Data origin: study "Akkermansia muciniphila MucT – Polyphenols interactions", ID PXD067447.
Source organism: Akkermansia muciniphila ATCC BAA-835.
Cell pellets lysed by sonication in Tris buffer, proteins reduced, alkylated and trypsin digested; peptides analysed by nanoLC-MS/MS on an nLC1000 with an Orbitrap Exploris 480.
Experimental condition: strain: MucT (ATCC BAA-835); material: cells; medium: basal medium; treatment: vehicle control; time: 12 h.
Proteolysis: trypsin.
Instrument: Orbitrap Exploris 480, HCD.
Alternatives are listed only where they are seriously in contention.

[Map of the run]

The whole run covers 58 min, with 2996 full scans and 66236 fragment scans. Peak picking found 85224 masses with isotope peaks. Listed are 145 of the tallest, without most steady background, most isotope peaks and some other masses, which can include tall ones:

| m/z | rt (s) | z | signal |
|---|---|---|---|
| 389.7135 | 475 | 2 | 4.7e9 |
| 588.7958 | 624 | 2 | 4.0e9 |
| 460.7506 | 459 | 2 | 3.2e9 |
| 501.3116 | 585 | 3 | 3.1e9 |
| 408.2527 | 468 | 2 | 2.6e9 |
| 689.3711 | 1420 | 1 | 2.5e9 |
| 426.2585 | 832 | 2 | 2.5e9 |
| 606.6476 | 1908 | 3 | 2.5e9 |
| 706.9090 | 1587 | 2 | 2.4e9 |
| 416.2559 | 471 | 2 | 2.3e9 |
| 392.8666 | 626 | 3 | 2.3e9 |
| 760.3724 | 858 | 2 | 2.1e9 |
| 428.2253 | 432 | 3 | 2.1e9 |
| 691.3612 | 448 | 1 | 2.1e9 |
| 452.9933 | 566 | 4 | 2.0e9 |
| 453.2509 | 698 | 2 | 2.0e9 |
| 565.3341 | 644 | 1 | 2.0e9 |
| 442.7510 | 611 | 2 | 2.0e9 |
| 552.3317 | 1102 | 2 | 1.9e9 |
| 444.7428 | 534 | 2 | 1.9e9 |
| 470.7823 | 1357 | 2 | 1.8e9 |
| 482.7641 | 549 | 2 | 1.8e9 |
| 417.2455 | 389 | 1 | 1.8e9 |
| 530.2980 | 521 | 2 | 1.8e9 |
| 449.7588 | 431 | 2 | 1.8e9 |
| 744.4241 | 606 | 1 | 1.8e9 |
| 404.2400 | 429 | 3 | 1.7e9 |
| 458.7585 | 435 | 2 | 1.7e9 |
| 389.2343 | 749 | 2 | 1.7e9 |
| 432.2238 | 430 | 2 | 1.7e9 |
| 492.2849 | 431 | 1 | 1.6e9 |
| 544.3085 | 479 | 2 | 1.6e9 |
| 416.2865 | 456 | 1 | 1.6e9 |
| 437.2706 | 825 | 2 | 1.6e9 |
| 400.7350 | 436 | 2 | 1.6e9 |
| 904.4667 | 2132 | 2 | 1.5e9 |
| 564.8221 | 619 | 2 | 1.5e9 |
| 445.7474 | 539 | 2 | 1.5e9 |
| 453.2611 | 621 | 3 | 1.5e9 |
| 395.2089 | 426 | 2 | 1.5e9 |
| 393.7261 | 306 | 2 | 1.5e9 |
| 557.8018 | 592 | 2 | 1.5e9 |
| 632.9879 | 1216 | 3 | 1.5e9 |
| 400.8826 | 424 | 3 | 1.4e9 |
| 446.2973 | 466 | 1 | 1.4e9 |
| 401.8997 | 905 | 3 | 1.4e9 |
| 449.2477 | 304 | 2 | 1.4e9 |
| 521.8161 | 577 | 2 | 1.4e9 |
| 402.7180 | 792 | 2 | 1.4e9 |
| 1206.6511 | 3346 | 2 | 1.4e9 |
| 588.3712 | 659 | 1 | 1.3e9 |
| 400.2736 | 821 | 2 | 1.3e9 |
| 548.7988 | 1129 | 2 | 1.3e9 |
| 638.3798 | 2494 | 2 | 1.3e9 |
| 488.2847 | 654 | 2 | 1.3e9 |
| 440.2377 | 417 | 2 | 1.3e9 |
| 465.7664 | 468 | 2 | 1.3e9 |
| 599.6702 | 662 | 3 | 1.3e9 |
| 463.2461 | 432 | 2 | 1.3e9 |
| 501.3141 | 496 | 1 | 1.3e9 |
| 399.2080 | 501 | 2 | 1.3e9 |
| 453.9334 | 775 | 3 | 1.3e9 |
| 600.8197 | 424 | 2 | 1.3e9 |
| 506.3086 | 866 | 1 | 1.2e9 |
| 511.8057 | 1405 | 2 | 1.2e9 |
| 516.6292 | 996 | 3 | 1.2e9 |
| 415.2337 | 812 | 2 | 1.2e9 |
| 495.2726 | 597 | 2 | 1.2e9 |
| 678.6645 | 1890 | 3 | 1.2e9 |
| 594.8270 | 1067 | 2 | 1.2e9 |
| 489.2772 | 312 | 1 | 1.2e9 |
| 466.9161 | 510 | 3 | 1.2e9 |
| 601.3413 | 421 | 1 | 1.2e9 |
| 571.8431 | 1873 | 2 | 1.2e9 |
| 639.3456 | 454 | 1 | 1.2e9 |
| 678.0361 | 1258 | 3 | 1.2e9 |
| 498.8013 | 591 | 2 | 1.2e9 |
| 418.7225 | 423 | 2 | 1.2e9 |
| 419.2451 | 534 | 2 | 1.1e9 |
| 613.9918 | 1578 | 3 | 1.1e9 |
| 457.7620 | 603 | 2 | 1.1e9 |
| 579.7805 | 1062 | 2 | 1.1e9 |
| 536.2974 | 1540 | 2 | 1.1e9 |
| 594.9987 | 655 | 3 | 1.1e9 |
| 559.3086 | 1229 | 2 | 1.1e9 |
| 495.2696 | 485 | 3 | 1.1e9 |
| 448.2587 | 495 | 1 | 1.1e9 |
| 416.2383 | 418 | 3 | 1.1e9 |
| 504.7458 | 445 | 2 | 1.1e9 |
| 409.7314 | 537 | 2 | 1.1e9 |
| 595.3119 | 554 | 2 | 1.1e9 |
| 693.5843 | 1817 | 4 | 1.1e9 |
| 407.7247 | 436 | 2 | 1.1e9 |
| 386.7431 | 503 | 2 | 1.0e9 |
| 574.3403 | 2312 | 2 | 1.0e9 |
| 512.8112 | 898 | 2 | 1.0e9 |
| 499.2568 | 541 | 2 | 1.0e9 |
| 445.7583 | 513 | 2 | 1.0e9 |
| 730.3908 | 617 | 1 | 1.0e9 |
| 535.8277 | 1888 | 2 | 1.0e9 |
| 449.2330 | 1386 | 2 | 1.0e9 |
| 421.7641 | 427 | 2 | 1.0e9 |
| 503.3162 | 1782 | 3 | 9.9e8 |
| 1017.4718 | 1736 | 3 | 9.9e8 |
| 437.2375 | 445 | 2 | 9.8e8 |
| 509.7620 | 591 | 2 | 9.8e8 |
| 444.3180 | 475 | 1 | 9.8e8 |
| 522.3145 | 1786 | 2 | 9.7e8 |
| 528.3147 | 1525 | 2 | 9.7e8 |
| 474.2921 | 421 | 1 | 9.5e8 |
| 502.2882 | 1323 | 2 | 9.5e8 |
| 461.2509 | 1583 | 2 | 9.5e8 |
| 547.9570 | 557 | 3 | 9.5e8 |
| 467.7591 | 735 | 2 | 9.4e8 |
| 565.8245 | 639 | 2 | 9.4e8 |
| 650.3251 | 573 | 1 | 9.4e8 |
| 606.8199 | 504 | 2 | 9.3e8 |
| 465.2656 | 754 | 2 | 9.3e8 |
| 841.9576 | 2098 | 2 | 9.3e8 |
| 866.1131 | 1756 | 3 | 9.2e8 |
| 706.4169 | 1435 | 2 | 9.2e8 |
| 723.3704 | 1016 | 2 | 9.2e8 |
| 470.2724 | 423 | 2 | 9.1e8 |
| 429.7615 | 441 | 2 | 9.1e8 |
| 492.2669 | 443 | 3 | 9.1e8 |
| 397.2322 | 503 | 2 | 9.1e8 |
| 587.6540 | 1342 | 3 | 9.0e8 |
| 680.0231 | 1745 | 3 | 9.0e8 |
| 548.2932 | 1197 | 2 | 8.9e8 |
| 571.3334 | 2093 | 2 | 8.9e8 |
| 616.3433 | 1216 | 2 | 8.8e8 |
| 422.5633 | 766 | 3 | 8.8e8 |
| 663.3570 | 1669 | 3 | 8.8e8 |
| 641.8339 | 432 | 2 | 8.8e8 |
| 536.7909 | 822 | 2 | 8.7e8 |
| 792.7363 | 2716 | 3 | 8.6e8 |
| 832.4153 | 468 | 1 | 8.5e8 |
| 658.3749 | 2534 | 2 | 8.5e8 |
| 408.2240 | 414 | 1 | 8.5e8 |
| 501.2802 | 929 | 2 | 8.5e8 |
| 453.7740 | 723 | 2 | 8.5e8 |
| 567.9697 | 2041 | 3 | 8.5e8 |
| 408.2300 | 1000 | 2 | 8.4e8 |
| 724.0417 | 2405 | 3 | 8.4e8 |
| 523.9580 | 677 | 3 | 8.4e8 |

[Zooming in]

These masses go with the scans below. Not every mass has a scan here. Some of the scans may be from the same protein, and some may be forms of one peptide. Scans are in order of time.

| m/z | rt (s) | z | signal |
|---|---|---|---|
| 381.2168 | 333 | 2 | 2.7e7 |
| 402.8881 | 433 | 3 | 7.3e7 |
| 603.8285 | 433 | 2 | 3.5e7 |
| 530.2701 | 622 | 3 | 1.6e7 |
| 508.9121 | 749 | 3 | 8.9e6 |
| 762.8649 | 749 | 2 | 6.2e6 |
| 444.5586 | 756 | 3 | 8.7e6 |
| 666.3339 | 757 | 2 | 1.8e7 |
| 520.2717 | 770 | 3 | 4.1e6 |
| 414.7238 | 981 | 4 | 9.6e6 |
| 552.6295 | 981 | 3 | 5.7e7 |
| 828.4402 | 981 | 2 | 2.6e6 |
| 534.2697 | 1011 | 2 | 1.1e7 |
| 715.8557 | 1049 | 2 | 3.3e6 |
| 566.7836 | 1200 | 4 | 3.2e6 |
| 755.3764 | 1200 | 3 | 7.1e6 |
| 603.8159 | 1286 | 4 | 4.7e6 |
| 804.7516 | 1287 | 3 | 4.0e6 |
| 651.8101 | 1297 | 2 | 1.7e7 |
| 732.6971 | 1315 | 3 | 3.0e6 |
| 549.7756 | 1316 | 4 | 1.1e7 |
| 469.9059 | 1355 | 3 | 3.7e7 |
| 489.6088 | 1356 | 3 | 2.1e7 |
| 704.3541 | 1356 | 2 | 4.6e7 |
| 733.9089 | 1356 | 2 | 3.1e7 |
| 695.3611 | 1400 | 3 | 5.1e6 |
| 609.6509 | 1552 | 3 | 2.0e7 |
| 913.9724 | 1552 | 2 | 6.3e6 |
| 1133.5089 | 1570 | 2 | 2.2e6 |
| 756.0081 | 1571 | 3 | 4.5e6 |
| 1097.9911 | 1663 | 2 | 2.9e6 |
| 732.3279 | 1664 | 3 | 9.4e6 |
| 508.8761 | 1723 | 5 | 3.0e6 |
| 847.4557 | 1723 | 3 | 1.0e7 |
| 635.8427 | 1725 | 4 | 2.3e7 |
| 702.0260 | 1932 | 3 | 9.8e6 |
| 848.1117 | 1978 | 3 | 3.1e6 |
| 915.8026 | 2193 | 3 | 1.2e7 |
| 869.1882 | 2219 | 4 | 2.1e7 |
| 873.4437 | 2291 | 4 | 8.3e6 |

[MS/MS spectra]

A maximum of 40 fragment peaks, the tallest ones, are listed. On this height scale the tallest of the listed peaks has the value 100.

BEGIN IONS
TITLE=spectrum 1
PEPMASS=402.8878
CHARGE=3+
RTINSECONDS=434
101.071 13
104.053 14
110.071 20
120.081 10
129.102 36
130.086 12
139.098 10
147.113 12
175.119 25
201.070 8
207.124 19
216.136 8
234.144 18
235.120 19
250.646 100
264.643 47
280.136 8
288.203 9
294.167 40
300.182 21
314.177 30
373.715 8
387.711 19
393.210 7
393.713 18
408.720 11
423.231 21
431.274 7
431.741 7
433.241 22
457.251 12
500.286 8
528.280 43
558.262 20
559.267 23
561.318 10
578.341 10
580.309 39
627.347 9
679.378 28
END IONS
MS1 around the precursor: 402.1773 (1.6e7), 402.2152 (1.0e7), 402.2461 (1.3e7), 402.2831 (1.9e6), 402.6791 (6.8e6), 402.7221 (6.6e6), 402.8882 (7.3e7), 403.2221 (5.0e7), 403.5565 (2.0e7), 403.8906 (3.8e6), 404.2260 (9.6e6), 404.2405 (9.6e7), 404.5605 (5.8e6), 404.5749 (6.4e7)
Assignment: RHPHVFAQSK
How sure: very high
Other contenders: none
From: MazG family protein (Amuc_0571, B2UPD1)
What each peak is: Imm-Q = 101.071 | Imm-H = 110.071 | Imm-F = 120.081 | y1-H2O = 129.102 | y1-NH3 = 130.086 | y1 = 147.113 | internal-HP-CO = 207.124 | y2-H2O = 216.136 | y2 = 234.144 | internal-HP = 235.120 | b4++ = 264.643 | b2 = 294.167 | b5++ = 314.177 | b6++ = 387.711 | y7++ = 408.720 | b7++ = 423.231 | y4 = 433.241 | y8++ = 457.251 | a4 = 500.286 | b4 = 528.280 | y5 = 580.309 | b5 = 627.347 | y6 = 679.378

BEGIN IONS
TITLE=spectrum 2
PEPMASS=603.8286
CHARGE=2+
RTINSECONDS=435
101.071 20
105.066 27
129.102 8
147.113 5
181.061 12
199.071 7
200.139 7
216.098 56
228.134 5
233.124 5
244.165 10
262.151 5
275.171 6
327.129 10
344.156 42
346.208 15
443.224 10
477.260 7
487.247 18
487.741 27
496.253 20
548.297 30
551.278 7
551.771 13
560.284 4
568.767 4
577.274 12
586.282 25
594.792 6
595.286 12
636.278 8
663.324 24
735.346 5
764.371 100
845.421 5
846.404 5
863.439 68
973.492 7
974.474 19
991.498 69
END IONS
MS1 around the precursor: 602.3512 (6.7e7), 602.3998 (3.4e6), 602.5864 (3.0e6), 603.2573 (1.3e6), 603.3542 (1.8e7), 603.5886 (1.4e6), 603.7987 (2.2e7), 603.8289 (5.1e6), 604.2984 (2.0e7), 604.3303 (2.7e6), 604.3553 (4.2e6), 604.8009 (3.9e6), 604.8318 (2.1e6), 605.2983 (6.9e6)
Assignment: RHPHVFAQSK
How sure: low
Other contenders: none
From: MazG family protein (Amuc_0571, B2UPD1), if the peptide is right
What each peak is: Imm-Q = 101.071 | y1-H2O = 129.102 | y1 = 147.113 | b8 = 973.492

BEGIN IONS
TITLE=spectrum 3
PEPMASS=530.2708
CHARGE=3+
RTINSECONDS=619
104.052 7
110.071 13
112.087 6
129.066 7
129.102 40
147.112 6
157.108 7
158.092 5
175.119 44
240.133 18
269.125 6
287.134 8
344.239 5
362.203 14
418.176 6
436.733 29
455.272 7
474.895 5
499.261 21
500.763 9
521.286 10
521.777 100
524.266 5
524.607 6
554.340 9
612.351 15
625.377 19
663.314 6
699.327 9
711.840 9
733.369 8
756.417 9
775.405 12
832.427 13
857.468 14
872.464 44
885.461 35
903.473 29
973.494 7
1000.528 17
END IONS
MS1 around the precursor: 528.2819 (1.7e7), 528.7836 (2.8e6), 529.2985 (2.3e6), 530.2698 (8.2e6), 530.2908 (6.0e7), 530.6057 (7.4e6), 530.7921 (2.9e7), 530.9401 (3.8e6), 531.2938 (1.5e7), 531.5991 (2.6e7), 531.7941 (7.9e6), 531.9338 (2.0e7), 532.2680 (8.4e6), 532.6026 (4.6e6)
Assignment: EKGAETTPYLHGTGK
How sure: very high
Other contenders: none
From: MazG family protein (Amuc_0571, B2UPD1)
What each peak is: Imm-H = 110.071 | y1-H2O = 129.102 | y1 = 147.112 | b2-H2O = 240.133 | y4 = 362.203 | y8++ = 436.733 | y5 = 499.261 | prec-H2O+++ = 524.266 | y6 = 612.351 | b7-H2O = 699.327 | y7 = 775.405 | y8 = 872.464 | y9 = 973.494

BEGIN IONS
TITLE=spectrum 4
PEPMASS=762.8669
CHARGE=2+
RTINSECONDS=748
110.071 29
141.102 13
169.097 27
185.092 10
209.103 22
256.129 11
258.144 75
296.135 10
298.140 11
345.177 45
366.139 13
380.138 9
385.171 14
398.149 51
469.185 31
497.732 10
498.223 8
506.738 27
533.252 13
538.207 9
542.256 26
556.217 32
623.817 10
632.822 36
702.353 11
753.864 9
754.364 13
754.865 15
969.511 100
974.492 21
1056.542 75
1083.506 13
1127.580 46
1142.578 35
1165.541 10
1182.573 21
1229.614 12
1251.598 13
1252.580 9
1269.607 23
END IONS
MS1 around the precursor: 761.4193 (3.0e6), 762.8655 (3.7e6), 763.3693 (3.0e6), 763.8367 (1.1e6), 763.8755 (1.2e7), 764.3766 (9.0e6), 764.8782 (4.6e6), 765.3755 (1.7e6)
Assignment: MEHASPAVNVENAR
How sure: high
Other contenders: none
From: ABC transporter related (Amuc_1179, B2URB9)
What each peak is: Imm-H = 110.071 | internal-PA-CO = 141.102 | internal-PA = 169.097 | internal-SP = 185.092 | internal-HA = 209.103 | internal-ASP = 256.129 | internal-HAS = 296.135 | b3-H2O = 380.138 | b3 = 398.149 | b4 = 469.185 | b5-H2O = 538.207 | b5 = 556.217 | y12-H2O++ = 623.817 | y12++ = 632.822 | y6 = 702.353 | prec-H2O++ = 753.864 | prec-H2O++ M+1 = 754.364 | prec-H2O++ M+2 = 754.865 | y9 = 969.511 | y10 = 1056.542 | y11 = 1127.580

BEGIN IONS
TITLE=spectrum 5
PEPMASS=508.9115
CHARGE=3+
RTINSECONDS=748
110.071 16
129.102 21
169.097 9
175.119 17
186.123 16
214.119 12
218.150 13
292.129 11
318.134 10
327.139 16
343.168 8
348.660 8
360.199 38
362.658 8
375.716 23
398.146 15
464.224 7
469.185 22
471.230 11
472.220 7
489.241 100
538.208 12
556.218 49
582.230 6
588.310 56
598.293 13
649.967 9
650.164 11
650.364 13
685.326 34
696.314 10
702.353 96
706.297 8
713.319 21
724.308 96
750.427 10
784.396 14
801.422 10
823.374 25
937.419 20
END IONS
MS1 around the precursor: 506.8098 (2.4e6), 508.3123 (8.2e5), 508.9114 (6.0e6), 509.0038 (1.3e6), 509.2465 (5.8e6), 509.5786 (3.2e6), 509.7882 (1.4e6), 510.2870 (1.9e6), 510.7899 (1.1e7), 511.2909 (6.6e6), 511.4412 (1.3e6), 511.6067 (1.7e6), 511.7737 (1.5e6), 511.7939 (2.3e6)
The same neutral mass as scan 4, in a different charge state and at about the same time. Recurring here: scan 4's b3, b4, b5 and y6.
Assignment: MEHASPAVNVENAR
How sure: very high
Other contenders: none
From: ABC transporter related (Amuc_1179, B2URB9)
What each peak is: Imm-H = 110.071 | internal-PA = 169.097 | y1 = 175.119 | internal-VN-CO = 186.123 | internal-VN = 214.119 | b6-H2O++ = 318.134 | b6++ = 327.139 | y3-NH3 = 343.168 | y3 = 360.199 | b7++ = 362.658 | b3 = 398.146 | b4 = 469.185 | y4-H2O = 471.230 | y4 = 489.241 | b5-H2O = 538.208 | b5 = 556.218 | y5 = 588.310 | y6-NH3 = 685.326 | a7 = 696.314 | y6 = 702.353 | b7-H2O = 706.297 | b7 = 724.308 | y7-NH3 = 784.396 | y7 = 801.422 | b8 = 823.374 | b9 = 937.419

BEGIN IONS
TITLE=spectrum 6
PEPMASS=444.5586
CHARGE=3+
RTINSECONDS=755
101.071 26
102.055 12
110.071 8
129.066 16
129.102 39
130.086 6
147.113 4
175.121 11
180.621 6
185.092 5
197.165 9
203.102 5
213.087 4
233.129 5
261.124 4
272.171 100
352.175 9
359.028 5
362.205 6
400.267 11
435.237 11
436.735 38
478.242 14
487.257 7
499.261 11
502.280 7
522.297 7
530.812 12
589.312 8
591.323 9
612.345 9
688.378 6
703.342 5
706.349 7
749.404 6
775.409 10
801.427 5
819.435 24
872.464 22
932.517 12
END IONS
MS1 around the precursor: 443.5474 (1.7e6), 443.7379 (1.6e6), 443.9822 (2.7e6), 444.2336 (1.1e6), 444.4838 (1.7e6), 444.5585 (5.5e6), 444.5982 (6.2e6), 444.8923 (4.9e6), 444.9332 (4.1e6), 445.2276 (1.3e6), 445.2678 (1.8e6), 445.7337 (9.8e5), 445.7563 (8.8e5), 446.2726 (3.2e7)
Relative to scan 3, the neutral mass is about 257.14 Da lighter. Recurring here: that scan's y1, y4, y5, y6, y7, y8 and y8++.
Assignment: GAETTPYLHGTGK
How sure: very high
Other contenders: none
From: MazG family protein (Amuc_0571, B2UPD1)
What each peak is: a2 = 101.071 | Imm-E = 102.055 | Imm-H = 110.071 | b2 = 129.066 | y1-H2O = 129.102 | y1-NH3 = 130.086 | y1 = 147.113 | y4 = 362.205 | y8++ = 436.735 | y9++ = 487.257 | y5 = 499.261 | y6 = 612.345 | y7 = 775.409 | y8 = 872.464

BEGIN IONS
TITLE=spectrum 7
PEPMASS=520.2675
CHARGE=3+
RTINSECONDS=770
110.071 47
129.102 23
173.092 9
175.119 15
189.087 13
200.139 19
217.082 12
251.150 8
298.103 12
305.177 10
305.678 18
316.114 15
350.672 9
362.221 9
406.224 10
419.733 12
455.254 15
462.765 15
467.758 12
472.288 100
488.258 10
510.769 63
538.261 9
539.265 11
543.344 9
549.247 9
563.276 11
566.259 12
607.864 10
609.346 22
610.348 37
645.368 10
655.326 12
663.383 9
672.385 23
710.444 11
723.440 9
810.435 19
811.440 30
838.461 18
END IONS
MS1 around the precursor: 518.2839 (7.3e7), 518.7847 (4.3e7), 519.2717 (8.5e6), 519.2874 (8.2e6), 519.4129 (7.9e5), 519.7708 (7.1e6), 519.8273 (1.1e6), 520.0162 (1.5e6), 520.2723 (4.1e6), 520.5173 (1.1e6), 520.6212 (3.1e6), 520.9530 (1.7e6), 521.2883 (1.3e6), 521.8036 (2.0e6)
Assignment: KKGIDPETAMAGANR
How sure: low
Other contenders: none
From: MazG family protein (Amuc_0571, B2UPD1), if the peptide is right
What each peak is: b2++ = 129.102 | y1 = 175.119 | y5 = 488.258 | b11-NH3++ = 563.276

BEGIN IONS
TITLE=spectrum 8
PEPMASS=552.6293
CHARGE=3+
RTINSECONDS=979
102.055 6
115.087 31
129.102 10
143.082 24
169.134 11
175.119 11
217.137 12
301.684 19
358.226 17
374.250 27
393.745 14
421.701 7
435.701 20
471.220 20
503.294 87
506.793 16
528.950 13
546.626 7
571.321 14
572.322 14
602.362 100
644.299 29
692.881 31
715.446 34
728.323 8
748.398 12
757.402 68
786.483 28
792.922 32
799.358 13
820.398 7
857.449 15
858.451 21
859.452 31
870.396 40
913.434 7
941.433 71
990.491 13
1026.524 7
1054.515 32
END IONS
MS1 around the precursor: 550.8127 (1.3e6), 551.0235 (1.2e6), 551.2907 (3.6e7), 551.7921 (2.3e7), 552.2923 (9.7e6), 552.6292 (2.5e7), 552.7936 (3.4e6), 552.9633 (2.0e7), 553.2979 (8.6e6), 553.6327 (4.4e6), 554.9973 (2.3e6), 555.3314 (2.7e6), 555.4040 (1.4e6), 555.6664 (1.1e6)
Assignment: AAETRDPEALVEKAR
How sure: very high
Other contenders: none
From: Sel1 domain protein repeat-containing protein (Amuc_2163, B2UPU2)
What each peak is: Imm-E = 102.055 | a2 = 115.087 | b2 = 143.082 | y1 = 175.119 | y5++ = 301.684 | y6++ = 358.226 | y3 = 374.250 | y7++ = 393.745 | b8++ = 435.701 | b9++ = 471.220 | y4 = 503.294 | y9++ = 506.793 | y14+++ = 528.950 | prec-H2O+++ = 546.626 | y5 = 602.362 | b6 = 644.299 | y12++ = 692.881 | y6 = 715.446 | y13-H2O++ = 748.398 | y13++ = 757.402 | y7 = 786.483 | y14++ = 792.922 | b8 = 870.396 | a9 = 913.434 | b9 = 941.433 | a10 = 1026.524 | b10 = 1054.515

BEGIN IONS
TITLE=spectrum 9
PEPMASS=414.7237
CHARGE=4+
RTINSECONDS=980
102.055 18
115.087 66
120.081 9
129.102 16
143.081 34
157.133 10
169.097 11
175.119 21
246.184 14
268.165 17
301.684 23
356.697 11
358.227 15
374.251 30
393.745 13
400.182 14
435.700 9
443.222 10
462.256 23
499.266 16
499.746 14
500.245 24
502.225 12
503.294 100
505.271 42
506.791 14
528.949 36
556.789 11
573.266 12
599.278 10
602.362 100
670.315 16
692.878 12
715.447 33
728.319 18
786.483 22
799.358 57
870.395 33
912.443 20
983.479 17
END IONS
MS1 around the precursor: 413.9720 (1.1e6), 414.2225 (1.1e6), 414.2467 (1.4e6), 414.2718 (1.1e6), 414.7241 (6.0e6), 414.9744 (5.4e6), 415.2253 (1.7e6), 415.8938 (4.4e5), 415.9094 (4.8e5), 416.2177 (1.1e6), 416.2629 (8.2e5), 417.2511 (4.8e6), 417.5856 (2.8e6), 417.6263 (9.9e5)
Same neutral mass as scan 8, at another charge and at about the same time. Recurring here: that scan's y5++, y6, y6++, y7, y7++, y9++, y12++ and y14+++.
Assignment: AAETRDPEALVEKAR
How sure: very high
Other contenders: none
From: Sel1 domain protein repeat-containing protein (Amuc_2163, B2UPU2)
What each peak is: Imm-E = 102.055 | a2 = 115.087 | b2 = 143.081 | y1 = 175.119 | y5++ = 301.684 | y6++ = 358.227 | y3 = 374.251 | y7++ = 393.745 | b8++ = 435.700 | y12+++ = 462.256 | internal-ETRD = 502.225 | y4 = 503.294 | y13+++ = 505.271 | y9++ = 506.791 | y14+++ = 528.949 | y5 = 602.362 | y12++ = 692.878 | y6 = 715.447 | y7 = 786.483 | b8 = 870.395

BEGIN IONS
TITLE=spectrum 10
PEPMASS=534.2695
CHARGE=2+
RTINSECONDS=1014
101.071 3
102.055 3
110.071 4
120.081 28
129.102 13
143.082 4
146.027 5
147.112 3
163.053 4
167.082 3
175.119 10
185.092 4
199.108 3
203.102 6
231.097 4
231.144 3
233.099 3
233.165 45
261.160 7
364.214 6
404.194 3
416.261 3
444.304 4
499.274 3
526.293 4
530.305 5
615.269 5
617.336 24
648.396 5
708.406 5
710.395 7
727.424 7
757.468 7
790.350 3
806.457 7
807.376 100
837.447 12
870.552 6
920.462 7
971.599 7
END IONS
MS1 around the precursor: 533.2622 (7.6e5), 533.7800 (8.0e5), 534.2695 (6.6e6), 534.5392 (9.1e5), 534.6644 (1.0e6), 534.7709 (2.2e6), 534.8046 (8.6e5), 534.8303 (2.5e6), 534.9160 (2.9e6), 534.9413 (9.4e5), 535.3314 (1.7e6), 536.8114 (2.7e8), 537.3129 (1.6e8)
Assignment: TEEGTLVYR
How sure: high
Other contenders: none
From: Uncharacterized protein (Amuc_0570, B2UPD0)
What each peak is: Imm-E = 102.055 | y1 = 175.119 | a2 = 203.102 | b2 = 231.097 | y6 = 708.406 | y7 = 837.447

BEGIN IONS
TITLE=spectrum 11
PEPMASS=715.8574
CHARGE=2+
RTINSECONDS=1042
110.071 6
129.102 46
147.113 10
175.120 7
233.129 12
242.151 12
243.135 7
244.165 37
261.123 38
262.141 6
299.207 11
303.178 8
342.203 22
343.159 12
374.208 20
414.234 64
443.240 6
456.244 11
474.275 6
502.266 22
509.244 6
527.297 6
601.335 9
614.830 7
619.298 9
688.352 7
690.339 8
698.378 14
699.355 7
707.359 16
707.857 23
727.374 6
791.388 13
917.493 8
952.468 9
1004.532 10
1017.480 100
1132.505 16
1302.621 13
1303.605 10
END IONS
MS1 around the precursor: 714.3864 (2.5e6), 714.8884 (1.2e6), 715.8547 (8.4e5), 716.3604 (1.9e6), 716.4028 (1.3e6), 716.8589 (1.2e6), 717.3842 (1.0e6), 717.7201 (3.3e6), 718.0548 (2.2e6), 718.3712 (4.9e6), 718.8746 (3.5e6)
Assignment: KGIDPETAMAGANR
How sure: very high
Other contenders: none
From: MazG family protein (Amuc_0571, B2UPD1)
What each peak is: y1 = 175.120 | b3 = 299.207 | b4 = 414.234 | y10++ = 509.244 | y6 = 619.298 | y7 = 690.339 | y8 = 791.388 | y10 = 1017.480 | y11 = 1132.505 | y13 = 1302.621

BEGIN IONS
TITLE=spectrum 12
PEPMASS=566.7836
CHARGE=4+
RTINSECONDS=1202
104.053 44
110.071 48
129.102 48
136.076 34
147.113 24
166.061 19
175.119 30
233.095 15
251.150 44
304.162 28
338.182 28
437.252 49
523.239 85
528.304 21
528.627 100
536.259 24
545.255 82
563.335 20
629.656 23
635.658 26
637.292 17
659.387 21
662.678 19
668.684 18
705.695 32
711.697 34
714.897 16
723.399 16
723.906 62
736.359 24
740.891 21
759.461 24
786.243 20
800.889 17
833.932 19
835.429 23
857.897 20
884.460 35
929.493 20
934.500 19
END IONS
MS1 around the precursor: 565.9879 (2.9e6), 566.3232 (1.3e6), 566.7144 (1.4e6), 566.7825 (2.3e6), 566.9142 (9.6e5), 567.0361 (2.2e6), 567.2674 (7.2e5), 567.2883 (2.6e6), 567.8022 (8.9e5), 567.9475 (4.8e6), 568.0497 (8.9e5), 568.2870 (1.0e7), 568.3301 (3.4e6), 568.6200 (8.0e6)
Assignment: MEVHTWKERTEEGTLVYR
How sure: very high
Other contenders: none
From: Uncharacterized protein (Amuc_0570, B2UPD0)
What each peak is: Imm-M = 104.053 | Imm-H = 110.071 | Imm-Y = 136.076 | y1 = 175.119 | a2 = 233.095 | y2 = 338.182 | y3 = 437.252 | y15+++ = 635.658 | y16+++ = 668.684 | y17+++ = 711.697 | y12++ = 740.891 | y13++ = 833.932 | b14++ = 857.897 | y14++ = 884.460

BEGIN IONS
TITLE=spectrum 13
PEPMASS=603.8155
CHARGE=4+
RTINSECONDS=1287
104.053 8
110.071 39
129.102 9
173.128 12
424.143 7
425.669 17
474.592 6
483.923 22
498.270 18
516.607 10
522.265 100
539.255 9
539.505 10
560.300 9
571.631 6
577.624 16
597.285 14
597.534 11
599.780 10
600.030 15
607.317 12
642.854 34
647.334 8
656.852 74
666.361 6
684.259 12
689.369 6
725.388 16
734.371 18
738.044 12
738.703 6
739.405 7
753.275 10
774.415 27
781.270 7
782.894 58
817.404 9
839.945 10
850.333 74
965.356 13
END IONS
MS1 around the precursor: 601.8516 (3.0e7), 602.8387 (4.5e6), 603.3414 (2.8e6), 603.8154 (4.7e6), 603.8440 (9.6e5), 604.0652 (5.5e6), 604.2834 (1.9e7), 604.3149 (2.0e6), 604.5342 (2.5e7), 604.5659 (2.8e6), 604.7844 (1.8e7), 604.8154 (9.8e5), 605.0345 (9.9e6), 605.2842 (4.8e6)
Assignment: SLKAEHLMDRPVVAMSSGEQVK
How sure: high
Other contenders: none
From: ABC transporter related (Amuc_1179, B2URB9)
What each peak is: Imm-M = 104.053 | Imm-H = 110.071 | y1-H2O = 129.102 | a2 = 173.128 | internal-PVVAM = 498.270 | y5 = 560.300 | y12-H2O++ = 607.317 | y6 = 647.334 | b6 = 666.361 | b12++ = 689.369 | y7 = 734.371 | y20+++ = 738.044 | b14++ = 774.415 | y15++ = 817.404 | b15++ = 839.945

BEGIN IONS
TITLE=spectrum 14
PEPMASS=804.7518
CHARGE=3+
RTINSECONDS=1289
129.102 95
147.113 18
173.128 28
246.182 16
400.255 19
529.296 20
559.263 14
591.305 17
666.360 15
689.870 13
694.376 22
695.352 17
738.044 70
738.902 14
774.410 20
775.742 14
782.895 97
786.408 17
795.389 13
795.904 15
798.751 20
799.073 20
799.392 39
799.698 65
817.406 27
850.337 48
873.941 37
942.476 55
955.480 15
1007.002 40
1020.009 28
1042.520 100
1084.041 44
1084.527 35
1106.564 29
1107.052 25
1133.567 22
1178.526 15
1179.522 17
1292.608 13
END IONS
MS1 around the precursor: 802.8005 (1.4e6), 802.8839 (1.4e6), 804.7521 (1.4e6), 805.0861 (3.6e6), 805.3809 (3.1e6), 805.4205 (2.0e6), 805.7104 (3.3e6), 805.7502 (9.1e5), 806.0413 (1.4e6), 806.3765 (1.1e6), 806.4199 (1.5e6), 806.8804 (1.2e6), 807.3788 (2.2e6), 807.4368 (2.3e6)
Same neutral mass as scan 13, in a different charge state and at about the same time. Recurring here: that scan's b6, b14++, y15++ and y20+++.
Assignment: SLKAEHLMDRPVVAMSSGEQVK
How sure: very high
Other contenders: none
From: ABC transporter related (Amuc_1179, B2URB9)
What each peak is: y1-H2O = 129.102 | y1 = 147.113 | a2 = 173.128 | y2 = 246.182 | b4 = 400.255 | b5 = 529.296 | b10++ = 591.305 | b6 = 666.360 | y13++ = 694.376 | y20+++ = 738.044 | b13++ = 738.902 | b14++ = 774.410 | y21+++ = 775.742 | prec-H2O+++ = 798.751 | prec-NH3+++ = 799.073 | y15++ = 817.406 | y16++ = 873.941 | y17++ = 942.476 | b18++ = 955.480 | y18++ = 1007.002 | b19++ = 1020.009 | y19++ = 1042.520 | b20++ = 1084.041 | y20++ = 1106.564 | b21++ = 1133.567

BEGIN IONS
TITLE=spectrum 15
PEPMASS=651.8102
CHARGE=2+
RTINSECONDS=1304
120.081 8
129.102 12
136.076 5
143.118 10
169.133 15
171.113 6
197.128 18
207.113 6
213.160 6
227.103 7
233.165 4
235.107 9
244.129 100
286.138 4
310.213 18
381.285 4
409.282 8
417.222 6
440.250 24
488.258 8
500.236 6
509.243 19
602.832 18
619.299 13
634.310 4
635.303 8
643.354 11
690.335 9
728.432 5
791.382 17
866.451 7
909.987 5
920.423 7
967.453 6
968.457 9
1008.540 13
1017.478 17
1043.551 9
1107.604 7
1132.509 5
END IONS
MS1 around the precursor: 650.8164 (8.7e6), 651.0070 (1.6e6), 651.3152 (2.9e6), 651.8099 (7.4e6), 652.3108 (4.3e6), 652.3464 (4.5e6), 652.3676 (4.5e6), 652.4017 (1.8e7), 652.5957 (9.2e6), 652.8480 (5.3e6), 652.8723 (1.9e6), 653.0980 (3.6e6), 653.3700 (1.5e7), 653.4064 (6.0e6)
Compared with scan 11, the neutral mass is about 128.09 Da lighter. The peaks in common include that scan's y6, y7, y8, y10, y10++ and y11. Shifted by that mass: scan 11's b3 to 171.113 (b2 here), b4 to 286.138 (b3 here).
Assignment: GIDPETAMAGANR
How sure: very high
Other contenders: none
From: MazG family protein (Amuc_0571, B2UPD1)
What each peak is: a2 = 143.118 | b2 = 171.113 | b3 = 286.138 | y4 = 417.222 | y5 = 488.258 | y10-H2O++ = 500.236 | y10++ = 509.243 | y6 = 619.299 | y7 = 690.335 | y8 = 791.382 | y9 = 920.423 | y10 = 1017.478 | y11 = 1132.509

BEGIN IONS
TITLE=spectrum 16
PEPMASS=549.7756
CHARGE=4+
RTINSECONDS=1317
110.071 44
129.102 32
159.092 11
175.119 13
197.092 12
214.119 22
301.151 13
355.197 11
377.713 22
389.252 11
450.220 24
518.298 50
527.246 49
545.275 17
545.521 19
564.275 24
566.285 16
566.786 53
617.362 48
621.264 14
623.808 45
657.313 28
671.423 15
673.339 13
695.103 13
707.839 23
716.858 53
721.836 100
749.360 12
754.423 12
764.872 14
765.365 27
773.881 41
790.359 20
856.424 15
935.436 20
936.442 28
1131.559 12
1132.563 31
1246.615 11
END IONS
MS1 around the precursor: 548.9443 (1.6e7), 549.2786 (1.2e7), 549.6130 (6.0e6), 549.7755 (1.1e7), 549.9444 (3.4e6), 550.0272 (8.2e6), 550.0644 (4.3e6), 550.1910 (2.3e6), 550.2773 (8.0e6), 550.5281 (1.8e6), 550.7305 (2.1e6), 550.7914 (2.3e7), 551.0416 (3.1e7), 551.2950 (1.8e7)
Assignment: VGRAERDDVEWEHVELTR
How sure: high
Other contenders: none
From: Uncharacterized protein (Amuc_0570, B2UPD0)
What each peak is: Imm-H = 110.071 | a2 = 129.102 | Imm-W = 159.092 | y1 = 175.119 | y6++ = 377.713 | y3 = 389.252 | b8++ = 450.220 | y4 = 518.298 | b13+++ = 527.246 | prec-H2O++++ = 545.275 | prec-NH3++++ = 545.521 | b10++ = 564.275 | y5 = 617.362 | b11++ = 657.313 | b12++ = 721.836 | y6 = 754.423 | b13++ = 790.359
Further peaks fit a co-eluting peptide: VNSVNPVWKEGMER, charge 3, m/z 548.94; its peaks: b2 = 214.119 | b3 = 301.151 | y5 = 621.264 | y6 = 749.360 | y7 = 935.436 | y9 = 1131.559

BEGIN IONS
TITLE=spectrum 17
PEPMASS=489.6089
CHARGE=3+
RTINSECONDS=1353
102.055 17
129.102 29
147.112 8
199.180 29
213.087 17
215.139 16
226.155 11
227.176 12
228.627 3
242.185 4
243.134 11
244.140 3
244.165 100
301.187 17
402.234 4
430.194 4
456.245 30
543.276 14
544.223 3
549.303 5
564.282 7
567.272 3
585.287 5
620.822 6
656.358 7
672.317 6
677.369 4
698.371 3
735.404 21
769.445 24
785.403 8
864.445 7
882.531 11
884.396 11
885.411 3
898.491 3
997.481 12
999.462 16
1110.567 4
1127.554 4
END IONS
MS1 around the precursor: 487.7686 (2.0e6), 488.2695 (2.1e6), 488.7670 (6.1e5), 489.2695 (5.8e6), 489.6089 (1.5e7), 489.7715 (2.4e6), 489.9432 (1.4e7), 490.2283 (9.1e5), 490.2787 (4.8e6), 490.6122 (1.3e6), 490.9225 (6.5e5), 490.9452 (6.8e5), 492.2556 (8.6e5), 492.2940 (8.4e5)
Assignment: LLIKGEDLEPDPK
How sure: very high
Other contenders: none
From: Sel1 domain protein repeat-containing protein (Amuc_2163, B2UPU2)
What each peak is: Imm-E = 102.055 | y1-H2O = 129.102 | y1 = 147.112 | a2 = 199.180 | internal-PD = 213.087 | y2-H2O = 226.155 | b2 = 227.176 | y4++ = 228.627 | internal-IK = 242.185 | y2 = 244.165 | internal-KGED = 430.194 | y4 = 456.245 | y10++ = 564.282 | y5-H2O = 567.272 | y5 = 585.287 | y11++ = 620.822 | y12++ = 677.369 | y6 = 698.371 | b7 = 769.445 | b8 = 882.531 | y9 = 999.462 | y10 = 1127.554
Further peaks fit a co-eluting peptide: LESVFTPGK, charge 2, m/z 489.27; its peaks: b2 = 243.134 | y3 = 301.187 | y4 = 402.234 | y5 = 549.303 | y7 = 735.404 | y8 = 864.445

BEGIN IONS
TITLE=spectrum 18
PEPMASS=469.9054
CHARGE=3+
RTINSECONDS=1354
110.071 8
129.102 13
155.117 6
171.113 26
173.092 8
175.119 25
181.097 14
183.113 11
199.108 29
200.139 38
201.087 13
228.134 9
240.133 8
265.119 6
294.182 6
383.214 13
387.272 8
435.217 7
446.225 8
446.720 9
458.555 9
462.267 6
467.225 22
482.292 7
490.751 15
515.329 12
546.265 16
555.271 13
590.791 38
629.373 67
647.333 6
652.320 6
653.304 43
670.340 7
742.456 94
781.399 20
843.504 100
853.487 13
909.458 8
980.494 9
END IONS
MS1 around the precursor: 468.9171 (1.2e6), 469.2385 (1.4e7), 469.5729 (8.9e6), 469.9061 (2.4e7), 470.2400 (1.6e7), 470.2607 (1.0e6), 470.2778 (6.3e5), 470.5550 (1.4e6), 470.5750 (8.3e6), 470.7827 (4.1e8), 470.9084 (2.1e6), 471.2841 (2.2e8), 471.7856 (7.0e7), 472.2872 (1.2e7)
Assignment: NLAEAQKWYER
How sure: very high
Other contenders: none
From: Sel1 domain protein repeat-containing protein (Amuc_2163, B2UPU2)
What each peak is: y1 = 175.119 | a2 = 200.139 | b2 = 228.134 | y6-H2O++ = 446.225 | y6-NH3++ = 446.720 | y3 = 467.225 | y7++ = 490.751 | y8-H2O++ = 546.265 | y8++ = 555.271 | y9++ = 590.791 | y10++ = 647.333 | y4 = 653.304 | y5 = 781.399 | y6 = 909.458 | y7 = 980.494
Further peaks fit a co-eluting peptide: PTINQLVR, charge 2, m/z 470.78; its peaks: b2 = 199.108 | y3 = 387.272 | y4 = 515.329 | y5 = 629.373 | y6 = 742.456 | y7 = 843.504

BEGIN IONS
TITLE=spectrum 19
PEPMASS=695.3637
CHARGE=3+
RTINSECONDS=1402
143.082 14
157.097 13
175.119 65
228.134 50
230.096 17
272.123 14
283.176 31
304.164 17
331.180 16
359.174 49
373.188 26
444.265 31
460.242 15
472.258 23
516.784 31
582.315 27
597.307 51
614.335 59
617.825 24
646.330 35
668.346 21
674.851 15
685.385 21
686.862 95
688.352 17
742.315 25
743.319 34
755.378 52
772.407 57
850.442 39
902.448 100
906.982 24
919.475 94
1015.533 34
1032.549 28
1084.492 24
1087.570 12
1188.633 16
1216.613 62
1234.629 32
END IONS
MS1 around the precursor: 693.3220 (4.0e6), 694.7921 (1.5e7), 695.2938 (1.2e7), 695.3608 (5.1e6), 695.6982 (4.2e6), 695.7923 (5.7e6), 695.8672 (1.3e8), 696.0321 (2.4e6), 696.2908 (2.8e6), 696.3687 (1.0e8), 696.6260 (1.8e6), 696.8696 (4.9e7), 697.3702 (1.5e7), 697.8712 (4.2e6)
Assignment: AAELGNEDALANVERVREK
How sure: low
Other contenders: none
From: Sel1 domain protein repeat-containing protein (Amuc_2163, B2UPU2), if the peptide is right
What each peak is: b2 = 143.082 | b3 = 272.123 | y15++ = 850.442 | y16++ = 906.982
Further peaks fit a co-eluting peptide: VGAMIFSAPGRER, charge 2, m/z 695.87; its peaks: b2 = 157.097 | y1 = 175.119 | b3 = 228.134 | y2 = 304.164 | b4 = 359.174 | b5 = 472.258 | y5 = 614.335 | y7 = 772.407 | y8 = 919.475 | b11 = 1087.570 | b12 = 1216.613 | y11 = 1234.629

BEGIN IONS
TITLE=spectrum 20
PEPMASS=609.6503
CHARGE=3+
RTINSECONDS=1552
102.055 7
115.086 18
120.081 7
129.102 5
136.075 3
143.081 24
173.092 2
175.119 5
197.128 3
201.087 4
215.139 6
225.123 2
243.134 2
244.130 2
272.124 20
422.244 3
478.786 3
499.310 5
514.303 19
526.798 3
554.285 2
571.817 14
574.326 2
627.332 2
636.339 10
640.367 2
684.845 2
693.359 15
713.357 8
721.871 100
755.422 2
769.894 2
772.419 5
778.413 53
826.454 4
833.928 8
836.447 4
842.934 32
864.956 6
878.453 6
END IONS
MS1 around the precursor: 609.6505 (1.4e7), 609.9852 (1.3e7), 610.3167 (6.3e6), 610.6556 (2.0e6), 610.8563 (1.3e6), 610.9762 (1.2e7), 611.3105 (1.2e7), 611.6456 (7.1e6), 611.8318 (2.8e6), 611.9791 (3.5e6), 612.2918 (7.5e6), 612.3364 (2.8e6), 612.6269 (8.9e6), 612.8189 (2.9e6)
Assignment: AAELGNEDALANVERVR
How sure: very high
Other contenders: none
From: Sel1 domain protein repeat-containing protein (Amuc_2163, B2UPU2)
What each peak is: Imm-E = 102.055 | a2 = 115.086 | b2 = 143.081 | internal-AE-CO = 173.092 | y1 = 175.119 | internal-AE = 201.087 | internal-EL-CO = 215.139 | internal-EL-H2O = 225.123 | internal-EL = 243.134 | a3 = 244.130 | b3 = 272.124 | y7++ = 422.244 | y8++ = 478.786 | y9++ = 514.303 | y10++ = 571.817 | y11-H2O++ = 627.332 | y11++ = 636.339 | y12-NH3++ = 684.845 | y12++ = 693.359 | y13-NH3++ = 713.357 | y13++ = 721.871 | y6-NH3 = 755.422 | y14-NH3++ = 769.894 | y14++ = 778.413 | y7-NH3 = 826.454 | y15-H2O++ = 833.928 | y15++ = 842.934 | y16++ = 878.453

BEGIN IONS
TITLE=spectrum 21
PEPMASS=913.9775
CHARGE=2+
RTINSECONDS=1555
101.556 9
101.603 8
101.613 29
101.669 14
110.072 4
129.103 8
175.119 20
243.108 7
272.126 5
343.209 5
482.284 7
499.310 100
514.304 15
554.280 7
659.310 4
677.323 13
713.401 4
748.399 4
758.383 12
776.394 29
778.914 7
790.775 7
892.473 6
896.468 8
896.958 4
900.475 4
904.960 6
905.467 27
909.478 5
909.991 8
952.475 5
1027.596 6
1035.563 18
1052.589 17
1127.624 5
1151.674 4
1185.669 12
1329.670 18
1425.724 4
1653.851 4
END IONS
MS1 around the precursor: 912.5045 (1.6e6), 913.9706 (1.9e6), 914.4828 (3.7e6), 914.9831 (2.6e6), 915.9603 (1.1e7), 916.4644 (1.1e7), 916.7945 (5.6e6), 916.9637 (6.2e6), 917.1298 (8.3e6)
Same neutral mass as scan 20, at another charge and at about the same time. Shared peaks include scan 20's b3, y1 and y9++.
Assignment: AAELGNEDALANVERVR
How sure: low
Other contenders: none
From: Sel1 domain protein repeat-containing protein (Amuc_2163, B2UPU2), if the peptide is right
What each peak is: y1 = 175.119 | b3 = 272.126 | y9++ = 514.304 | prec-H2O++ = 904.960 | prec-NH3++ = 905.467 | y9 = 1027.596 | y13-NH3 = 1425.724

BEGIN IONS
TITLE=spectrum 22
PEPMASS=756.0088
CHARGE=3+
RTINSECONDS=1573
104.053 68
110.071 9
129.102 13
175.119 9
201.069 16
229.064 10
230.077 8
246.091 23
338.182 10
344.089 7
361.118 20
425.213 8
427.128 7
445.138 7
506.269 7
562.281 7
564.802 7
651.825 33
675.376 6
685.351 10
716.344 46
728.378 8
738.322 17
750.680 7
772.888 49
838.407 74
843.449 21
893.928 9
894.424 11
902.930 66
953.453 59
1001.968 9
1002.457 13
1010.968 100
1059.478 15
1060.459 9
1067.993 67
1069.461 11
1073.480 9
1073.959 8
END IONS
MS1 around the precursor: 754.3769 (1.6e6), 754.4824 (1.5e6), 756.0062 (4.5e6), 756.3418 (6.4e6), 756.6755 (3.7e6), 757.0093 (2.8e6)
Assignment: MNDTEMIEC(+71.04)REPALQMQR
How sure: high
Other contenders: none
From: MazG family protein (Amuc_0571, B2UPD1)
What each peak is: Imm-M = 104.053 | y1 = 175.119 | b2-NH3 = 229.064 | internal-ND = 230.077 | b2 = 246.091 | y5++ = 338.182 | b3-NH3 = 344.089 | b3 = 361.118 | b4-NH3 = 445.138 | y4 = 562.281 | y9++ = 564.802 | y10++ = 651.825 | y11++ = 716.344 | y12++ = 772.888 | y13++ = 838.407 | y7 = 843.449 | y14-H2O++ = 893.928 | y14-NH3++ = 894.424 | y14++ = 902.930 | y15++ = 953.453 | y16-H2O++ = 1001.968 | y16-NH3++ = 1002.457 | y16++ = 1010.968 | y17-NH3++ = 1059.478 | y17++ = 1067.993

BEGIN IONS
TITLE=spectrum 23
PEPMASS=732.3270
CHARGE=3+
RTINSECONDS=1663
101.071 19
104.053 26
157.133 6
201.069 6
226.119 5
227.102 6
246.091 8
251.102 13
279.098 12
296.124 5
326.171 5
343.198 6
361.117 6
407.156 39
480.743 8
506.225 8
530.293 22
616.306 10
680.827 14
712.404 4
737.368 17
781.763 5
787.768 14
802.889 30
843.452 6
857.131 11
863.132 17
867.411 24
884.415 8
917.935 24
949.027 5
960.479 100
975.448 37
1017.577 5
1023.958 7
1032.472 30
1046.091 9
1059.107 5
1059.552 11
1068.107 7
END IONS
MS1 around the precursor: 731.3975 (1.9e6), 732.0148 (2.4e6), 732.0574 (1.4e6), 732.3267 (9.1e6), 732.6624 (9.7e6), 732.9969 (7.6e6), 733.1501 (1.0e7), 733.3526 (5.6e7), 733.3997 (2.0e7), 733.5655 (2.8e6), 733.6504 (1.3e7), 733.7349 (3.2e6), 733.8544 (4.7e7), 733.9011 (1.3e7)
Relative to scan 22, the neutral mass is about 71.05 Da lighter. The peaks in common include scan 22's b2, b3 and y7. Shifted by that mass, divided by the ion's charge: scan 22's y10++ to 616.306, y11++ to 680.827, y12++ to 737.368, y13++ to 802.889, y14++ to 867.411.
Assignment: MNDTEMIECREPALQMQR
How sure: very high
Other contenders: none
From: MazG family protein (Amuc_0571, B2UPD1)
What each peak is: Imm-Q = 101.071 | Imm-M = 104.053 | b2 = 246.091 | b3 = 361.117 | y10++ = 616.306 | y11++ = 680.827 | y12++ = 737.368 | y13++ = 802.889 | y7 = 843.452 | y14++ = 867.411 | y15++ = 917.935 | y16++ = 975.448 | y17-NH3++ = 1023.958 | y17++ = 1032.472

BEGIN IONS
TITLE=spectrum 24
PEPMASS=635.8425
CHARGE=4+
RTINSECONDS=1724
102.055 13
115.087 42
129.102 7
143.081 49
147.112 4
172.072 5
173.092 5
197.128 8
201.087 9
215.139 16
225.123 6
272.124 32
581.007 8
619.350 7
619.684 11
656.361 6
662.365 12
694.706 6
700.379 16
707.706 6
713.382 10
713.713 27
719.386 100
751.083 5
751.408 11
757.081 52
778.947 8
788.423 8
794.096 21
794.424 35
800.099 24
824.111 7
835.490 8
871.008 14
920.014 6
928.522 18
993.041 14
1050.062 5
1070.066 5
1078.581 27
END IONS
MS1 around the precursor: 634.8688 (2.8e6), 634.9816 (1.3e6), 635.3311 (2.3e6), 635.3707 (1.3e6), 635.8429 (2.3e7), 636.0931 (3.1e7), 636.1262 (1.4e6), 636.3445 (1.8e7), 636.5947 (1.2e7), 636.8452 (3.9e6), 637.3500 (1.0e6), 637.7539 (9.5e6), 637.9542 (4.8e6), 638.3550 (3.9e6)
Compared with scan 20, the neutral mass is about 713.41 Da heavier. The peaks in common include that scan's b2 and b3. Moved by the same mass, divided by the ion's charge: scan 20's y7++ to 778.947 (y13++ here), y8++ to 835.490 (y14++ here), y9++ to 871.008 (y15++ here), y10++ to 928.522 (y16++ here), y11++ to 993.041 (y17++ here).
Assignment: AAELGNEDALANVERVREKLNTK
How sure: high
Other contenders: none
From: Sel1 domain protein repeat-containing protein (Amuc_2163, B2UPU2)
What each peak is: Imm-E = 102.055 | a2 = 115.087 | y1-H2O = 129.102 | b2 = 143.081 | y1 = 147.112 | internal-GN = 172.072 | y3-NH3++ = 173.092 | internal-AE = 201.087 | b3 = 272.124 | y15+++ = 581.007 | y16+++ = 619.350 | y16+++ M+1 = 619.684 | y17+++ = 662.365 | y18+++ = 700.379 | y19+++ = 719.386 | y20+++ = 757.081 | y13++ = 778.947 | y21+++ = 800.099 | y14++ = 835.490 | y15++ = 871.008 | y16-NH3++ = 920.014 | y16++ = 928.522 | y17++ = 993.041 | y18++ = 1050.062 | y19-NH3++ = 1070.066 | y19++ = 1078.581

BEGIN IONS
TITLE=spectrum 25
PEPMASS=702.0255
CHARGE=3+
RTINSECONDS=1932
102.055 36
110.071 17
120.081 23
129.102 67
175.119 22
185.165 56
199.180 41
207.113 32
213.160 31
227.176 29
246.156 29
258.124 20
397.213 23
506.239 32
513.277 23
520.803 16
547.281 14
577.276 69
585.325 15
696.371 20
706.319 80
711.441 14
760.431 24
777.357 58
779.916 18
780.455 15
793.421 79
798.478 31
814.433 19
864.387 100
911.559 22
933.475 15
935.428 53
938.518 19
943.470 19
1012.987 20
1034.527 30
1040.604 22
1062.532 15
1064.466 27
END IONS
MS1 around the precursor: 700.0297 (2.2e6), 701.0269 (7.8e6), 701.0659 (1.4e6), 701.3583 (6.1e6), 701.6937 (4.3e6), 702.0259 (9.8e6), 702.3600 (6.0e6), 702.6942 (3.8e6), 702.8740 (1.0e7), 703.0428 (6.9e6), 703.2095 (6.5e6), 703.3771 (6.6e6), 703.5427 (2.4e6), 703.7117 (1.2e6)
Assignment: LLAKDGLSLEEASAEAMEAR
How sure: very high
Other contenders: none
From: MazG family protein (Amuc_0571, B2UPD1)
What each peak is: Imm-E = 102.055 | y1 = 175.119 | a2 = 199.180 | b2 = 227.176 | y2 = 246.156 | y4 = 506.239 | b10++ = 520.803 | y5 = 577.276 | b11++ = 585.325 | y6 = 706.319 | b7 = 711.441 | y7 = 777.357 | b8-H2O = 780.455 | b8 = 798.478 | y8 = 864.387 | b9 = 911.559 | y9 = 935.428 | b10 = 1040.604 | y10 = 1064.466

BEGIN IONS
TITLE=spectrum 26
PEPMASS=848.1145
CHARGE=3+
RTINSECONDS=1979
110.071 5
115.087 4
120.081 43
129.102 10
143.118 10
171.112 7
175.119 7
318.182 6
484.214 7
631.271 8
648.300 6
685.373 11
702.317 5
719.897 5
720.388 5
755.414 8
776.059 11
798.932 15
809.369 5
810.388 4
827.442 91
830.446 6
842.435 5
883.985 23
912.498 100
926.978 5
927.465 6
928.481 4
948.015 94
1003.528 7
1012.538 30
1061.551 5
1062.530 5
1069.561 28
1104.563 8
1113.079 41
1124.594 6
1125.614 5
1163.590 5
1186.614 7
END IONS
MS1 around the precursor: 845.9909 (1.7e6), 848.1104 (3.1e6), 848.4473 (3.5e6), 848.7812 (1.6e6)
Assignment: GLFSNEAGLGSAAIASAAAQNRNPVR
How sure: high
Other contenders: none
From: Amino acid carrier protein (Amuc_0040, B2UL98)
What each peak is: Imm-F = 120.081 | a2 = 143.118 | b2 = 171.112 | y1 = 175.119 | b3 = 318.182 | b6-NH3 = 631.271 | b6 = 648.300 | b7-NH3 = 702.317 | y14++ = 719.897 | y16++ = 798.932 | y17++ = 827.442 | prec-NH3+++ = 842.435 | y18++ = 883.985 | y19++ = 912.498 | y20++ = 948.015 | y21-H2O++ = 1003.528 | y21++ = 1012.538 | y22++ = 1069.561 | y23-NH3++ = 1104.563 | y23++ = 1113.079 | y24++ = 1186.614

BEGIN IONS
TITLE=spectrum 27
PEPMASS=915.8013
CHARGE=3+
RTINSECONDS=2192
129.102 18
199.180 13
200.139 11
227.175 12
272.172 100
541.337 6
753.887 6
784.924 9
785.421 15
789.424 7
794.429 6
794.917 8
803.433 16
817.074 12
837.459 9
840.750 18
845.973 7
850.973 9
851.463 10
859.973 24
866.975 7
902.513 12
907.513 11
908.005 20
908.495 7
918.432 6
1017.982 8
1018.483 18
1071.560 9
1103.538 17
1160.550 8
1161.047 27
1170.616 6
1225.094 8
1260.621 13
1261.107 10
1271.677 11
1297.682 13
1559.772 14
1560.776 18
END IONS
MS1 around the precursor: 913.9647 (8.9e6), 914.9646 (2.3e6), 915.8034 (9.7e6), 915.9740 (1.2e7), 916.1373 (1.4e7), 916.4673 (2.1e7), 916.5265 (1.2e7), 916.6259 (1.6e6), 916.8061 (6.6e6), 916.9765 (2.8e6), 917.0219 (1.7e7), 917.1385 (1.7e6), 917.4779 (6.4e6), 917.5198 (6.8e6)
Assignment: LLAKDGLSLEEASAEAMEARWQQAK
How sure: low
Other contenders: none
From: MazG family protein (Amuc_0571, B2UPD1), if the peptide is right
What each peak is: y1-H2O = 129.102 | a2 = 199.180 | y2-H2O = 200.139 | b2 = 227.175 | b5 = 541.337 | y18++ = 1017.982 | y18++ M+1 = 1018.483 | y21++ = 1160.550
Further peaks fit a co-eluting peptide: FDPTVTVSFHLTVDPR, charge 2, m/z 915.97; its peaks: y2 = 272.172 | y7 = 837.459 | y9 = 1071.560 | y11 = 1271.677 | b14 = 1559.772

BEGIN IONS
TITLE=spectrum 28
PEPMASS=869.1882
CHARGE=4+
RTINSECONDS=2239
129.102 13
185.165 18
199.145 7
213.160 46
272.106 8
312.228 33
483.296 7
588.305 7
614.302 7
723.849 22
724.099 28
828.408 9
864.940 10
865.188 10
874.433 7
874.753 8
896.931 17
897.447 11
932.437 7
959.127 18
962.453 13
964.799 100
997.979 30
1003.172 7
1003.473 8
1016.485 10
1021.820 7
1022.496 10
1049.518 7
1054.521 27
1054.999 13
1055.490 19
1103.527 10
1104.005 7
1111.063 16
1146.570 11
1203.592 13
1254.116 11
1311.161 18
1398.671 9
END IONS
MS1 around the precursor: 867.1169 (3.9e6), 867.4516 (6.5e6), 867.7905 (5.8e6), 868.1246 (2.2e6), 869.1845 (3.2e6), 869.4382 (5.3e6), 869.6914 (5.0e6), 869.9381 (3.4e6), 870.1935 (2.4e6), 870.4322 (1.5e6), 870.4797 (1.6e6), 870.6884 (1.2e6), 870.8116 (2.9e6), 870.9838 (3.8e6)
Assignment: GTGVAKNLAEAQKWYERAAELGNEDALANVER
How sure: low
Other contenders: none
From: Sel1 domain protein repeat-containing protein (Amuc_2163, B2UPU2), if the peptide is right
What each peak is: y5 = 588.305 | prec-NH3++++ = 864.940 | prec-NH3++++ M+1 = 865.188 | y9 = 1016.485 | y19++ = 1103.527

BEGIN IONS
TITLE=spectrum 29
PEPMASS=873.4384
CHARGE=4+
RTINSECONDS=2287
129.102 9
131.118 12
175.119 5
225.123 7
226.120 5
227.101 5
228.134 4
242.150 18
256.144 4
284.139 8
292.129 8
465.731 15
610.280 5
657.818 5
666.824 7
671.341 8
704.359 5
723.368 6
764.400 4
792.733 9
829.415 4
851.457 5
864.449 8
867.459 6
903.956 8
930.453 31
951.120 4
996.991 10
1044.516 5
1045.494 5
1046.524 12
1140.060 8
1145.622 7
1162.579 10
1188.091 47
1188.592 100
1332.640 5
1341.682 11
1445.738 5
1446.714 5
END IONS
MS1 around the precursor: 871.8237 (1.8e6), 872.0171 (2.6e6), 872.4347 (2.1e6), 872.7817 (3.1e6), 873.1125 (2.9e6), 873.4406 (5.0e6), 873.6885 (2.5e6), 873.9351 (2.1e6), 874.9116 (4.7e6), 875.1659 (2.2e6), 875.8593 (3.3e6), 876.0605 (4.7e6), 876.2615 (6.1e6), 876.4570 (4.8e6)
Assignment: unassigned

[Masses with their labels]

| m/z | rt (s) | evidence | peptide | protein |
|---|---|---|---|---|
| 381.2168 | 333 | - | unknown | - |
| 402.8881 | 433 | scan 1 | RHPHVFAQSK | MazG family protein (B2UPD1) |
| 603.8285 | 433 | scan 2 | RHPHVFAQSK (uncertain) | MazG family protein (B2UPD1), if the peptide is right |
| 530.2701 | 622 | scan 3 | EKGAETTPYLHGTGK | MazG family protein (B2UPD1) |
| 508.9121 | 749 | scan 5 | MEHASPAVNVENAR | ABC transporter related (B2URB9) |
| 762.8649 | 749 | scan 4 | MEHASPAVNVENAR | ABC transporter related (B2URB9) |
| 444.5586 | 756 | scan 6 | GAETTPYLHGTGK | MazG family protein (B2UPD1) |
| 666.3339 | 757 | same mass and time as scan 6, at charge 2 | GAETTPYLHGTGK | MazG family protein (B2UPD1) |
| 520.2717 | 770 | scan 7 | KKGIDPETAMAGANR (uncertain) | MazG family protein (B2UPD1), if the peptide is right |
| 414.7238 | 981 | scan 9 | AAETRDPEALVEKAR | Sel1 domain protein repeat-containing protein (B2UPU2) |
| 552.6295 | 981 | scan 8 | AAETRDPEALVEKAR | Sel1 domain protein repeat-containing protein (B2UPU2) |
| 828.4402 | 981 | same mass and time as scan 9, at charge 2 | AAETRDPEALVEKAR | Sel1 domain protein repeat-containing protein (B2UPU2) |
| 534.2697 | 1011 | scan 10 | TEEGTLVYR | Uncharacterized protein (B2UPD0) |
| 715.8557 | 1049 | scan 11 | KGIDPETAMAGANR | MazG family protein (B2UPD1) |
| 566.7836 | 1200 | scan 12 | MEVHTWKERTEEGTLVYR | Uncharacterized protein (B2UPD0) |
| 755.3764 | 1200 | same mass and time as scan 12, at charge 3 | MEVHTWKERTEEGTLVYR | Uncharacterized protein (B2UPD0) |
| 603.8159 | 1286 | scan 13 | SLKAEHLMDRPVVAMSSGEQVK | ABC transporter related (B2URB9) |
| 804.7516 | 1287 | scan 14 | SLKAEHLMDRPVVAMSSGEQVK | ABC transporter related (B2URB9) |
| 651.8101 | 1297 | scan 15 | GIDPETAMAGANR | MazG family protein (B2UPD1) |
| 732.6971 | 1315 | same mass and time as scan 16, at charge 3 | VGRAERDDVEWEHVELTR | Uncharacterized protein (B2UPD0) |
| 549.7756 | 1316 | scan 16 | VGRAERDDVEWEHVELTR | Uncharacterized protein (B2UPD0) |
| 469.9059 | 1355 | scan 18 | NLAEAQKWYER | Sel1 domain protein repeat-containing protein (B2UPU2) |
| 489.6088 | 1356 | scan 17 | LLIKGEDLEPDPK | Sel1 domain protein repeat-containing protein (B2UPU2) |
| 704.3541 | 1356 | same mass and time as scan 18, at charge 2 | NLAEAQKWYER | Sel1 domain protein repeat-containing protein (B2UPU2) |
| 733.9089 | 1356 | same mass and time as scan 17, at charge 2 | LLIKGEDLEPDPK | Sel1 domain protein repeat-containing protein (B2UPU2) |
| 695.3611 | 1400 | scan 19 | AAELGNEDALANVERVREK (uncertain) | Sel1 domain protein repeat-containing protein (B2UPU2), if the peptide is right |
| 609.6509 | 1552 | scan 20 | AAELGNEDALANVERVR | Sel1 domain protein repeat-containing protein (B2UPU2) |
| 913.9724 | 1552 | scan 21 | AAELGNEDALANVERVR (uncertain) | Sel1 domain protein repeat-containing protein (B2UPU2), if the peptide is right |
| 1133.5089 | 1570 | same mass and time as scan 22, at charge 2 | MNDTEMIEC(+71.04)REPALQMQR | MazG family protein (B2UPD1) |
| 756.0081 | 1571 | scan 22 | MNDTEMIEC(+71.04)REPALQMQR | MazG family protein (B2UPD1) |
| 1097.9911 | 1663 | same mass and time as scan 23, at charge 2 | MNDTEMIECREPALQMQR | MazG family protein (B2UPD1) |
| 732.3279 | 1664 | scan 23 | MNDTEMIECREPALQMQR | MazG family protein (B2UPD1) |
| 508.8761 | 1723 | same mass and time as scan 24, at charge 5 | AAELGNEDALANVERVREKLNTK | Sel1 domain protein repeat-containing protein (B2UPU2) |
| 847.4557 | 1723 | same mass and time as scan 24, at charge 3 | AAELGNEDALANVERVREKLNTK | Sel1 domain protein repeat-containing protein (B2UPU2) |
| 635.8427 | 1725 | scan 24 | AAELGNEDALANVERVREKLNTK | Sel1 domain protein repeat-containing protein (B2UPU2) |
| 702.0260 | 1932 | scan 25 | LLAKDGLSLEEASAEAMEAR | MazG family protein (B2UPD1) |
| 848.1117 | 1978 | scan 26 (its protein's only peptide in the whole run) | GLFSNEAGLGSAAIASAAAQNRNPVR | Amino acid carrier protein (B2UL98) (rests on one peptide) |
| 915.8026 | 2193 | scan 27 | LLAKDGLSLEEASAEAMEARWQQAK (uncertain) | MazG family protein (B2UPD1), if the peptide is right |
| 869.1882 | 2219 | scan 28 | GTGVAKNLAEAQKWYERAAELGNEDALANVER (uncertain) | Sel1 domain protein repeat-containing protein (B2UPU2), if the peptide is right |
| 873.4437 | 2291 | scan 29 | unknown | - |

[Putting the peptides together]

- Scans 1, 3, 6, 11, 15, 22, 23 and 25: 7 peptides of MazG family protein (Amuc_0571, B2UPD1). These scans cover residues 1-18, 106-115, 133-147, 217-230 and 242-261 of its 269 residues. Scans 2, 7 and 27 may belong here too.
- Scans 4, 5, 13 and 14: 2 peptides of ABC transporter related (Amuc_1179, B2URB9). These scans cover residues 1-14 and 134-155 of its 265 residues.
- Scans 8, 9, 17, 18, 20 and 24: 5 peptides of Sel1 domain protein repeat-containing protein (Amuc_2163, B2UPU2). These scans cover residues 785-812 and 885-918 of its 920 residues. Scans 19, 21 and 28 may belong here too.
- Scans 10, 12 and 16: 3 peptides of Uncharacterized protein (Amuc_0570, B2UPD0). These scans cover residues 1-18 and 34-51 of its 100 residues.